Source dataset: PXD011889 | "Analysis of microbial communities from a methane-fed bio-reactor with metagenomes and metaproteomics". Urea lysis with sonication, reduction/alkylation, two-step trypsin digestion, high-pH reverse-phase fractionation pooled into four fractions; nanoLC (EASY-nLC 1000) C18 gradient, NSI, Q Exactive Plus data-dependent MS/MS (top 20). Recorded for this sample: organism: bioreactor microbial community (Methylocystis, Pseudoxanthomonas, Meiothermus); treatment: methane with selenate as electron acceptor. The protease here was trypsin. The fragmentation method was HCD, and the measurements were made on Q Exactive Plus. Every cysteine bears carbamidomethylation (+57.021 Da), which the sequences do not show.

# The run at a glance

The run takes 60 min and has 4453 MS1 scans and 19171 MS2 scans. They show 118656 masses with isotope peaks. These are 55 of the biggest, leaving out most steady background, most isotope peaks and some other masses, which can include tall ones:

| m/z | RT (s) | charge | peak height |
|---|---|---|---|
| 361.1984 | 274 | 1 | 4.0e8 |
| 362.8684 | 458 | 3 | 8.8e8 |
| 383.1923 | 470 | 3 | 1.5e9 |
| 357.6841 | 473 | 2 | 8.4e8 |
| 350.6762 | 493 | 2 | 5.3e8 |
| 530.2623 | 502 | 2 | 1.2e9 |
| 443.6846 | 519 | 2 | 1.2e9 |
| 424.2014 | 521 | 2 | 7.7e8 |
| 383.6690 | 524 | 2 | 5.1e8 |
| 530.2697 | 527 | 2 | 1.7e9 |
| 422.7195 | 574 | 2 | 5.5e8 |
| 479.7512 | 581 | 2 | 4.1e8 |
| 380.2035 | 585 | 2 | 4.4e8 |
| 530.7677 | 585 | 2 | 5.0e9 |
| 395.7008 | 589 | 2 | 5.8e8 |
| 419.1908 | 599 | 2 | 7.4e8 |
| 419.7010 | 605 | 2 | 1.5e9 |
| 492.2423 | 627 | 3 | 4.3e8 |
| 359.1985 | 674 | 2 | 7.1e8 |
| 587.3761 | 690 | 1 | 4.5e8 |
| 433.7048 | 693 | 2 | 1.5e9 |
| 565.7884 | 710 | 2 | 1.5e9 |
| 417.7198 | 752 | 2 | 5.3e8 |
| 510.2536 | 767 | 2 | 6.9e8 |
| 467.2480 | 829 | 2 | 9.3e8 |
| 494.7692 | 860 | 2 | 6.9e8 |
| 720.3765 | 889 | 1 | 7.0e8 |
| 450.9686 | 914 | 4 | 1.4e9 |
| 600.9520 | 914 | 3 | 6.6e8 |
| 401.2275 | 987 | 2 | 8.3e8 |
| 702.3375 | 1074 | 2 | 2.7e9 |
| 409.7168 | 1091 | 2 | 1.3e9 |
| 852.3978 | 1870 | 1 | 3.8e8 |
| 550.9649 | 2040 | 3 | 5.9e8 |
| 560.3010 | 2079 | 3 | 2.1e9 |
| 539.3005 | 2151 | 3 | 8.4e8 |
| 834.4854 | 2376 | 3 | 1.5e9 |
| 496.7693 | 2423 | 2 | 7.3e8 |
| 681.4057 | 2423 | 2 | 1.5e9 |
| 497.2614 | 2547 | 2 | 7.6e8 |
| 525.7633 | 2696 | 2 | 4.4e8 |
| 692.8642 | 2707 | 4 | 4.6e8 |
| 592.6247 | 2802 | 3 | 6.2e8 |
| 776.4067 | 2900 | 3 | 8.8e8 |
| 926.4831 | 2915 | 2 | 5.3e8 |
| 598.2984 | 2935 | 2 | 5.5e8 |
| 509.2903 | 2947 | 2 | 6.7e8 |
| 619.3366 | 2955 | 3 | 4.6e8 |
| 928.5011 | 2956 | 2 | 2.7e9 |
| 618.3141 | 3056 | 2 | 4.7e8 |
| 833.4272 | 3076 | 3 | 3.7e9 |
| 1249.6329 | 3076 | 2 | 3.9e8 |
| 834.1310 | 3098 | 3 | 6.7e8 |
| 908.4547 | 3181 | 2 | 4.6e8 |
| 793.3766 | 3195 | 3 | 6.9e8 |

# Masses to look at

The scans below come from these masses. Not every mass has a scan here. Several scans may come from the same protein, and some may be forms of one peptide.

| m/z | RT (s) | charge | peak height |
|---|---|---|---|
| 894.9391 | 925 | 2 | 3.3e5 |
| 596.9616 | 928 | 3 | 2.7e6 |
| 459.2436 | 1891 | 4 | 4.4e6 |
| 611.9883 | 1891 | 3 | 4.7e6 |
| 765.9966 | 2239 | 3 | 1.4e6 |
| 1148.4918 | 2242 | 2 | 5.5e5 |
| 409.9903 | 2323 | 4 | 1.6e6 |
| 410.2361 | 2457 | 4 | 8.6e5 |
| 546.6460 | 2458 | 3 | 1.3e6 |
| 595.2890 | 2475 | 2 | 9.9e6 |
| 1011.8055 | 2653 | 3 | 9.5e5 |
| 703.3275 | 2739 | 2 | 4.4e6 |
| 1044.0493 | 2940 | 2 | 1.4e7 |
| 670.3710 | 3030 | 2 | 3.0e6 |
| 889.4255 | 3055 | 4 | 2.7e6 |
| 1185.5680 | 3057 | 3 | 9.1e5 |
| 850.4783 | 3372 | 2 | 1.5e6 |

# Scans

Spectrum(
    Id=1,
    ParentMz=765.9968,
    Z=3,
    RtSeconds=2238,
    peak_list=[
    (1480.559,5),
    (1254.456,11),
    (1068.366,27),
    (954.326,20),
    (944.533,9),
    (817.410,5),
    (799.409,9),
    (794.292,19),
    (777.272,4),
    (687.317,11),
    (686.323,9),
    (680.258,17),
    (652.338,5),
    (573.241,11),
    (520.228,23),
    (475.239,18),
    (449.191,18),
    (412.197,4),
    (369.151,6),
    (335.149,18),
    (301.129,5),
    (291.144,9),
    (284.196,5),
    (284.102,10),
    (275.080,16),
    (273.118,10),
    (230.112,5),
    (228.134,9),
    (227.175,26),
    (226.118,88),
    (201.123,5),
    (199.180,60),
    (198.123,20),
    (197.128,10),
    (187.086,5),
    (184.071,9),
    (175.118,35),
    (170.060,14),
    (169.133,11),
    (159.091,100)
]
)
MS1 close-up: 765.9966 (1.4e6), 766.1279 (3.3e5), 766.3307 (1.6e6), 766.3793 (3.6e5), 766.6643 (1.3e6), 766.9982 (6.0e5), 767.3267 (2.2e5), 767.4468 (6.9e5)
Proposed peptide: ILGSGAGGGFPQWNCNCANCR (0.99)
Annotated peaks: imm. W = 159.091 | int. PQ = 226.118 | a2 = 199.180 | y1 = 175.118 | y8 = 1068.366 | b2 = 227.175 | y4 = 520.228 | int. PQ-CO = 198.123 | y7 = 954.326 | y3 = 449.191 | y2 = 335.149 | y5 = 680.258 | int. NC = 275.080 | y9 = 1254.456 | int. GSGA = 273.118 | b10-H2O = 799.409 | b10 = 817.410 | int. WN = 301.129 | b9-H2O = 652.338 | b3 = 284.196 | y6-NH3 = 777.272 | int. PQW = 412.197

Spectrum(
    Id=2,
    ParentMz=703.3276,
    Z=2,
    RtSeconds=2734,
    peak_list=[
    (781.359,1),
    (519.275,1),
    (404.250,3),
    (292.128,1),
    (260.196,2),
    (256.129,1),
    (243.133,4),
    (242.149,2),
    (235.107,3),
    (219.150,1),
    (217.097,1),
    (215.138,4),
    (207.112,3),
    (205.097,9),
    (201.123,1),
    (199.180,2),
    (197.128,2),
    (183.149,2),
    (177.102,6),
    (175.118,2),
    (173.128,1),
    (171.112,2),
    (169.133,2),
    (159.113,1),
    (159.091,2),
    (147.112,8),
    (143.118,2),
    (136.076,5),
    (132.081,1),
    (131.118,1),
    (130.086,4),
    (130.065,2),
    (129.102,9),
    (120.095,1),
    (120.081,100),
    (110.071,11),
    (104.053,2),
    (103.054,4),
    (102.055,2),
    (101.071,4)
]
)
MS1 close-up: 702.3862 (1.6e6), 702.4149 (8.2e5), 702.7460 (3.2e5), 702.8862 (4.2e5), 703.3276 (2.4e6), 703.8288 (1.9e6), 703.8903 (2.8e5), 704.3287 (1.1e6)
Proposed peptide: FGFSSVMMDGSLK (0.99)
Annotated peaks: imm. F = 120.081 | y1-H2O = 129.102 | b2 = 205.097 | y1 = 147.112 | a2 = 177.102 | y1-NH3 = 130.086 | int. FS = 235.107 | y4 = 404.250 | int. FS-CO = 207.112 | imm. M = 104.053 | y2 = 260.196 | y5 = 519.275 | y7 = 781.359 | int. GFS = 292.128 | int. SL-CO = 173.128 | int. FS-H2O = 217.097 | int. SL = 201.123

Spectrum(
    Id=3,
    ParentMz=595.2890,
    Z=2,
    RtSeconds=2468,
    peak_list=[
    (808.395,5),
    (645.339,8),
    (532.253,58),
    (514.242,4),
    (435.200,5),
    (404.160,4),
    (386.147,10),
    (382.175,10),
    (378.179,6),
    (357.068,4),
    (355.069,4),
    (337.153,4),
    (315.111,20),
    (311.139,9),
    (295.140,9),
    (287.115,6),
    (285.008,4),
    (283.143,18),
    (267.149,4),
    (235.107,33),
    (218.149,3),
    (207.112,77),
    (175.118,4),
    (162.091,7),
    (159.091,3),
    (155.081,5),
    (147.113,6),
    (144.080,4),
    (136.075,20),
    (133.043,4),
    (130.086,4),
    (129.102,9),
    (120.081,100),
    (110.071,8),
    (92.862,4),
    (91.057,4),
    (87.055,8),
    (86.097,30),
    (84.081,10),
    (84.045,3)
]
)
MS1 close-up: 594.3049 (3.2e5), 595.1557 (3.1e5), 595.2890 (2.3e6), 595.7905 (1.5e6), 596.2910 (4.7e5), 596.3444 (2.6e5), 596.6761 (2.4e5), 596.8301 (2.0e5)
Proposed peptide: SFFYIPGCAK (0.99)
Annotated peaks: imm. F = 120.081 | a2 = 207.112 | y5 = 532.253 | b2 = 235.107 | imm. L/I = 86.097 | int. PGC = 315.111 | imm. Y = 136.075 | int. FY-CO = 283.143 | imm. K-NH3 = 84.081 | b3 = 382.175 | int. PGCA = 386.147 | int. FY = 311.139 | y1-H2O = 129.102 | y6 = 645.339 | y1 = 147.113 | y3 = 378.179 | y4 = 435.200 | int. PG = 155.081 | y7 = 808.395 | y1-NH3 = 130.086 | imm. C(cam) = 133.043 | y2 = 218.149

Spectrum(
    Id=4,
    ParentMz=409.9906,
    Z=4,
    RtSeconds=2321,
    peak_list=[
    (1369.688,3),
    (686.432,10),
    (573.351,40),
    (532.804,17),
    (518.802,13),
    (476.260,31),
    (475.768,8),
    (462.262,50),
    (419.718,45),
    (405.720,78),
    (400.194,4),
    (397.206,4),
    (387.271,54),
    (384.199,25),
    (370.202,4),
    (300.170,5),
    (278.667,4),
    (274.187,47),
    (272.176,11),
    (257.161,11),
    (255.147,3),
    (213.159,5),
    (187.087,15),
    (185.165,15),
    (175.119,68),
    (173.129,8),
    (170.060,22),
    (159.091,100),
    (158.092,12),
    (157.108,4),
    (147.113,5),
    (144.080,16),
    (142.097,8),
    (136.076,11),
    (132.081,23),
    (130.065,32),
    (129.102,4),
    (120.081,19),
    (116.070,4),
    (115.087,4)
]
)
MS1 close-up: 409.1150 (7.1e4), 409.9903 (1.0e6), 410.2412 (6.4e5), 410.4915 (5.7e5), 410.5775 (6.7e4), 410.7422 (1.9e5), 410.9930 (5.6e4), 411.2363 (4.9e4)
Proposed peptide: RQDRPNAILWLVR (0.99)
Annotated peaks: imm. W = 159.091 | y1 = 175.119 | y3 = 387.271 | y2 = 274.187 | b7^2 = 419.718 | y4 = 573.351 | b8^2 = 476.260 | b6^2 = 384.199 | b9^2 = 532.804 | int. LV-CO = 185.165 | y1-NH3 = 158.092 | y2-NH3 = 257.161 | int. LW-CO = 272.176 | y5 = 686.432 | int. LW = 300.170 | int. LV = 213.159 | b3 = 400.194 | y4-NH3^2 = 278.667 | y1-H2O = 157.108

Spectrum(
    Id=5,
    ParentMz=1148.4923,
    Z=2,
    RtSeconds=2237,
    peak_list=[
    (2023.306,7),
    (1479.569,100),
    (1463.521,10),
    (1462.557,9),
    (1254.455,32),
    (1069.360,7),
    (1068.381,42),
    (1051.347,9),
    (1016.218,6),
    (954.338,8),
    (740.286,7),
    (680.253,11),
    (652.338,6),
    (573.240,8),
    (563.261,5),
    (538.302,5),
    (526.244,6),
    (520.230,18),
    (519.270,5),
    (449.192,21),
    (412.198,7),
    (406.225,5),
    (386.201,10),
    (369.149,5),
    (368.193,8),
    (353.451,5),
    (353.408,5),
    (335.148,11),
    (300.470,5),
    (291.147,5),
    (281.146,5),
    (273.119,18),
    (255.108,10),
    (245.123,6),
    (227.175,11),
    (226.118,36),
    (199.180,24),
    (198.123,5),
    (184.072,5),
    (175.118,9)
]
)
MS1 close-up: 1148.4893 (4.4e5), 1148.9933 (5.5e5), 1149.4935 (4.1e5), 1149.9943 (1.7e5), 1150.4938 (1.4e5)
Same neutral mass as scan 1, in a different charge state and at about the same time. The peaks in common include that scan's y1, y2, y3, y4, y5, y7, y8 and y9.
Proposed peptide: ILGSGAGGGFPQWNCNCANCR (0.99)
Annotated peaks: y11 = 1479.569 | y8 = 1068.381 | int. PQ = 226.118 | y9 = 1254.455 | a2 = 199.180 | y3 = 449.192 | int. GSGA = 273.119 | y4 = 520.230 | y2 = 335.148 | y5 = 680.253 | b2 = 227.175 | y1 = 175.118 | y8-NH3 = 1051.347 | y7 = 954.338 | int. PQW = 412.198 | y11^2 = 740.286 | b9-H2O = 652.338 | int. PQWN = 526.244 | b7-H2O = 538.302 | int. PQ-CO = 198.123

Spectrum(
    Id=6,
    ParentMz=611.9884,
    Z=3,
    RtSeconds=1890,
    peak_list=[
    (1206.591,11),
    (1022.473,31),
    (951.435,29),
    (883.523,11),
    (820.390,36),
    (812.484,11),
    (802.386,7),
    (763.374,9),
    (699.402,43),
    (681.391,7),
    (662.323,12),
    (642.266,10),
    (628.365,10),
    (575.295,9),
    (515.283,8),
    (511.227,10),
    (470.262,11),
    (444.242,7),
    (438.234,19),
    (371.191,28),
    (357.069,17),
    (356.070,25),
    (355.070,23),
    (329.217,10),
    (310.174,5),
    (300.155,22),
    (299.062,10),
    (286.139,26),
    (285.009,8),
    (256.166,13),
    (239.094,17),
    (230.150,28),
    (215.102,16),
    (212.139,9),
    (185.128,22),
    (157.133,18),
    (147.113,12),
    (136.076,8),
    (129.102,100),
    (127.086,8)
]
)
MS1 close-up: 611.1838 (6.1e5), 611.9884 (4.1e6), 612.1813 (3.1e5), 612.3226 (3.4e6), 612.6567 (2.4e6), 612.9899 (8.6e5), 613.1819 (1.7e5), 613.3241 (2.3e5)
Proposed peptide: TKVDALAIAMGTSHGAYK (0.99)
Annotated peaks: y1-H2O = 129.102 | b7 = 699.402 | y8 = 820.390 | y10 = 1022.473 | y9 = 951.435 | b2 = 230.150 | int. DALA = 371.191 | int. VDA = 286.139 | int. DAL = 300.155 | int. AL = 185.128 | y4 = 438.234 | int. AL-CO = 157.133 | int. VD = 215.102 | int. ALA = 256.166 | y6 = 662.323 | y1 = 147.113 | y12 = 1206.591 | b9 = 883.523 | b8 = 812.484 | b3 = 329.217 | b6 = 628.365 | y5 = 575.295 | y7 = 763.374 | b2-H2O = 212.139 | b5 = 515.283 | imm. Y = 136.076 | y8-H2O = 802.386 | b7-H2O = 681.391 | b4 = 444.242 | y2 = 310.174

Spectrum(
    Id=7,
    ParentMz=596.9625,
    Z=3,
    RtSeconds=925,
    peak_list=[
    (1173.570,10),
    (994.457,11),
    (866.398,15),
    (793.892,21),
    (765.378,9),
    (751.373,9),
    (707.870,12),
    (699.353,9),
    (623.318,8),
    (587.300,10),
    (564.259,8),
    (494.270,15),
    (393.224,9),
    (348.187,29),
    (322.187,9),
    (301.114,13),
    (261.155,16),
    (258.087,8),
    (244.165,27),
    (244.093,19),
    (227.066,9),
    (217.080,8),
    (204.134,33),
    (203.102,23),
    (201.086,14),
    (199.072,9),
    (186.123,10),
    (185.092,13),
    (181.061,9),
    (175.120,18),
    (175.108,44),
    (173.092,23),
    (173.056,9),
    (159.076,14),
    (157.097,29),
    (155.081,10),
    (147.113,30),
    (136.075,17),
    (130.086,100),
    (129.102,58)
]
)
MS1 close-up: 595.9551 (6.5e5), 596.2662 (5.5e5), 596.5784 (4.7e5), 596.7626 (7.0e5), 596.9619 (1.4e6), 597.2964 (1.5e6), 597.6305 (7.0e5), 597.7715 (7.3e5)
Proposed peptide: TTGDQIQDRPLSESGGK (0.99)
Annotated peaks: y1-NH3 = 130.086 | y1-H2O = 129.102 | a2 = 175.108 | y2 = 204.134 | y1 = 147.113 | y4 = 348.187 | b2 = 203.102 | y15^2 = 793.892 | int. DQ = 244.093 | y3 = 261.155 | int. TG = 159.076 | int. GDQ = 301.114 | b2-H2O = 185.092 | y13^2 = 707.870 | y2-H2O = 186.123 | y11^2 = 587.300 | int. SE-H2O = 199.072 | y13-NH3^2 = 699.353 | y14^2 = 765.378 | int. GD = 173.056 | y6 = 564.259 | int. SE = 217.080

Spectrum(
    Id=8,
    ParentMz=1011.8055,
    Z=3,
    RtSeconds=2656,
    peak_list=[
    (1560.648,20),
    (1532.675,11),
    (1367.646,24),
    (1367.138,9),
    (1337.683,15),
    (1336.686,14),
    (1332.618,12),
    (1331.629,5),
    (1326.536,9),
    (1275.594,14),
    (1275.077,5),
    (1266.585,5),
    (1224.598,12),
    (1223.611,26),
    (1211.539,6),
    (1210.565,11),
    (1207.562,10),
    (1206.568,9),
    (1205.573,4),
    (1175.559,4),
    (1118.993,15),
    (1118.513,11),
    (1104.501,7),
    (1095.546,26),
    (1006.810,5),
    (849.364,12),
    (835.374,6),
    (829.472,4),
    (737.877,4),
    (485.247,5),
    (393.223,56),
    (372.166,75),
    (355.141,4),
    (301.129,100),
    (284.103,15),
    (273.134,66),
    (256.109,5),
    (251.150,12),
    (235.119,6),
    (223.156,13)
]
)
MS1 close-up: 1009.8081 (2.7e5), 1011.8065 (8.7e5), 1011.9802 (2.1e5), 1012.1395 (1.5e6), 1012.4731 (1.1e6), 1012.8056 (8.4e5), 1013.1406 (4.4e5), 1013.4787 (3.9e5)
Proposed peptide: NWAIEAICCVAPHHIQGTGTISSDFAR with a sodium ion in place of a proton (+21.982 Da) (unlocalised) (0.40)
Annotated peaks: b2 = 301.129 | b3 = 372.166 | a2 = 273.134 | y3 = 393.223 | b12-H2O = 1367.646 | b2-NH3 = 284.103 | int. HI-CO = 223.156 | int. HI = 251.150 | y20^2 = 1118.513 | y22^2 = 1210.565 | y25^2 = 1367.138 | int. PH = 235.119 | y23^2 = 1275.077 | y23-NH3^2 = 1266.585 | b4 = 485.247 | y24^2 = 1331.629 | b3-NH3 = 355.141

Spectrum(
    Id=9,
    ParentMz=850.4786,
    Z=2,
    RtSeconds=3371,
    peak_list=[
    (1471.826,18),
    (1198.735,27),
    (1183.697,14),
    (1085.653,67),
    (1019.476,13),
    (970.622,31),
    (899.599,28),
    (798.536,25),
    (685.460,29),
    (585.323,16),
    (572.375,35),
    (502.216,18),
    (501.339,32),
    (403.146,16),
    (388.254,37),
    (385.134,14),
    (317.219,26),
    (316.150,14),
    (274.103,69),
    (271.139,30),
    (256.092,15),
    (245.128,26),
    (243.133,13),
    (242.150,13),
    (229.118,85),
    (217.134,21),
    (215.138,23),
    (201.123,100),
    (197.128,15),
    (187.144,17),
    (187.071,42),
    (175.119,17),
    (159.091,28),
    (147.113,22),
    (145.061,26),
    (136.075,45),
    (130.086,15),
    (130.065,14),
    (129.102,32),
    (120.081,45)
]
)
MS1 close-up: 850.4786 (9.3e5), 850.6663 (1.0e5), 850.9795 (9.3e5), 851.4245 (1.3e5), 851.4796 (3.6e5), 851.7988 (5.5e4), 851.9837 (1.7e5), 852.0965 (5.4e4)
Proposed peptide: no peptide assigned

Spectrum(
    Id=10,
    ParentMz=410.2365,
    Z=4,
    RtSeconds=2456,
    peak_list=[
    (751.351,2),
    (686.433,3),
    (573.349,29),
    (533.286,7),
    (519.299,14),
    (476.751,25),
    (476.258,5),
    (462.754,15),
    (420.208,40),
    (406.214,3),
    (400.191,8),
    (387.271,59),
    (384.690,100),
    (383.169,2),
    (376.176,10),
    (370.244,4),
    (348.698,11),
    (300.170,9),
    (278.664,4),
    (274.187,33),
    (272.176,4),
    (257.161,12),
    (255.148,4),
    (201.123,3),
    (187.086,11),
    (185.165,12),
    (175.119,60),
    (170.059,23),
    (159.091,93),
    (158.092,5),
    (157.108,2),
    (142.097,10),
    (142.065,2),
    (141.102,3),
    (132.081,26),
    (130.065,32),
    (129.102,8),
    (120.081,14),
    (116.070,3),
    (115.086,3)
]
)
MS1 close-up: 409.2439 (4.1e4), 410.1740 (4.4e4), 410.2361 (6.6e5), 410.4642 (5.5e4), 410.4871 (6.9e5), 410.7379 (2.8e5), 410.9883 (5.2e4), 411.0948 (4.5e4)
Against scan 4, this peptide measures about 0.98 Da heavier. The peaks in common include that scan's b3, y1, y2, y3, y4 and y5. Moved by the same mass, divided by the ion's charge: scan 4's b6^2 to 384.690, b7^2 to 420.208, b8^2 to 476.751.
Proposed peptide: RQDRPN(deam)AILWLVR (0.95)
Annotated peaks: b6^2 = 384.690 | imm. W = 159.091 | y1 = 175.119 | y3 = 387.271 | b7^2 = 420.208 | y2 = 274.187 | y4 = 573.349 | b8^2 = 476.751 | y2-NH3 = 257.161 | b6-NH3^2 = 376.176 | int. LW = 300.170 | b3 = 400.191 | y1-NH3 = 158.092 | int. LW-CO = 272.176 | y3-NH3 = 370.244 | y4-NH3^2 = 278.664 | y5 = 686.433 | y1-H2O = 157.108 | b6-NH3 = 751.351 | b3-NH3 = 383.169

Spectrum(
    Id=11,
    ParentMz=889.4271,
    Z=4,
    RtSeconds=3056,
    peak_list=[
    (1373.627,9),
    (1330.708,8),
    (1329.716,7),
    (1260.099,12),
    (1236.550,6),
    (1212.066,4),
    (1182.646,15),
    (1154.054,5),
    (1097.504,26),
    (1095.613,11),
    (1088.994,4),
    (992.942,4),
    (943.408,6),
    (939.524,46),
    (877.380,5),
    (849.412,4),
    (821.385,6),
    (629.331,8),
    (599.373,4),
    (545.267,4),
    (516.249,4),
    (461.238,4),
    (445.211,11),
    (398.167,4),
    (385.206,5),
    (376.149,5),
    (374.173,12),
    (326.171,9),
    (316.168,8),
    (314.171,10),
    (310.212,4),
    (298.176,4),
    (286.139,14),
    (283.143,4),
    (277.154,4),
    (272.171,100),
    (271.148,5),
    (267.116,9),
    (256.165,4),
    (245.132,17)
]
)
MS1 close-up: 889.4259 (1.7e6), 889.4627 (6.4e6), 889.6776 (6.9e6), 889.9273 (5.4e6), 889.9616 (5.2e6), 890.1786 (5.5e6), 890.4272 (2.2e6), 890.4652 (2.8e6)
Proposed peptide: MIEALIAMYPDIPIVMHQDHGNSEATCASAIR (0.90)
Annotated peaks: y20^2 = 1097.504 | b2 = 245.132 | y23^2 = 1260.099 | b3 = 374.173 | b4 = 445.211 | int. IEA = 314.171 | int. PDI = 326.171 | y13 = 1373.627 | int. IAM = 316.168 | y12 = 1236.550 | y21^2 = 1154.054 | int. YPD = 376.149 | y16^2 = 877.380 | int. PIV = 310.212 | y8 = 849.412 | y20-NH3^2 = 1088.994

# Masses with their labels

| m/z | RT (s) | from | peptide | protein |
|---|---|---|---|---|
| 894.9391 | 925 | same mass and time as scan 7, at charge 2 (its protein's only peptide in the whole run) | TTGDQIQDRPLSESGGK | hemC (rests on one peptide) |
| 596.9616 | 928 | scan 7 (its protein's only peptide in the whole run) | TTGDQIQDRPLSESGGK | hemC (rests on one peptide) |
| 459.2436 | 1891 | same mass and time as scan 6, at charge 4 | TKVDALAIAMGTSHGAYK | Fructose-1,6-bisphosphate aldolase (A0ABX6EH90) |
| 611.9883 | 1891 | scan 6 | TKVDALAIAMGTSHGAYK | Fructose-1,6-bisphosphate aldolase (A0ABX6EH90) |
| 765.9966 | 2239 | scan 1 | ILGSGAGGGFPQWNCNCANCR | pqqB |
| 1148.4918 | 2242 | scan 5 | ILGSGAGGGFPQWNCNCANCR | pqqB |
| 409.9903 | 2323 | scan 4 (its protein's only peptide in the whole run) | RQDRPNAILWLVR | Cytoplasmic protein (A0A9W6GVI0) (rests on one peptide) |
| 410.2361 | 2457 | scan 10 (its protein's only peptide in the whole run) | RQDRPN(deam)AILWLVR | Cytoplasmic protein (A0A9W6GVI0) (rests on one peptide) |
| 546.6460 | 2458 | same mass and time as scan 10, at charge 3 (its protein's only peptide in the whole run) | RQDRPN(deam)AILWLVR | Cytoplasmic protein (A0A9W6GVI0) (rests on one peptide) |
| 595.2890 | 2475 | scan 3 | SFFYIPGCAK | pqqB |
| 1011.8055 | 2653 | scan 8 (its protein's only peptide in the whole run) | NWAIEAICCVAPHHIQGTGTISSDFAR plus a sodium ion in place of a proton (+21.982 Da), site not determined (only a guess) | OmpW family protein (A0A3G8M7G7), if the peptide is right (rests on one peptide) |
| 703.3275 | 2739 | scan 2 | FGFSSVMMDGSLK | a variant or close relative of Fructose-1,6-bisphosphate aldolase (A0ABX6EH90) |
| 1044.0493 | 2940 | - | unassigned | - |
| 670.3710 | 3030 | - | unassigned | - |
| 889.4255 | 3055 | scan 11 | MIEALIAMYPDIPIVMHQDHGNSEATCASAIR | a variant or close relative of Fructose-1,6-bisphosphate aldolase (A0ABX6EH90) |
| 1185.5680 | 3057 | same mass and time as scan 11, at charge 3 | MIEALIAMYPDIPIVMHQDHGNSEATCASAIR | a variant or close relative of Fructose-1,6-bisphosphate aldolase (A0ABX6EH90) |
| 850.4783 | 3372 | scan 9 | unassigned | - |

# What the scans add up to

- Scans 1, 3 and 5: 2 peptides of Coenzyme PQQ synthesis protein B (pqqB, A0A9W6GV75, Methylocystis echinoides). These scans cover residues 5-25 and 199-208 of its 309 residues.
- Scans 2, 6 and 11: 3 peptides of Fructose-1,6-bisphosphate aldolase (F7D13_06815, A0ABX6EH90, Methylocystis rosea) or of its close relatives.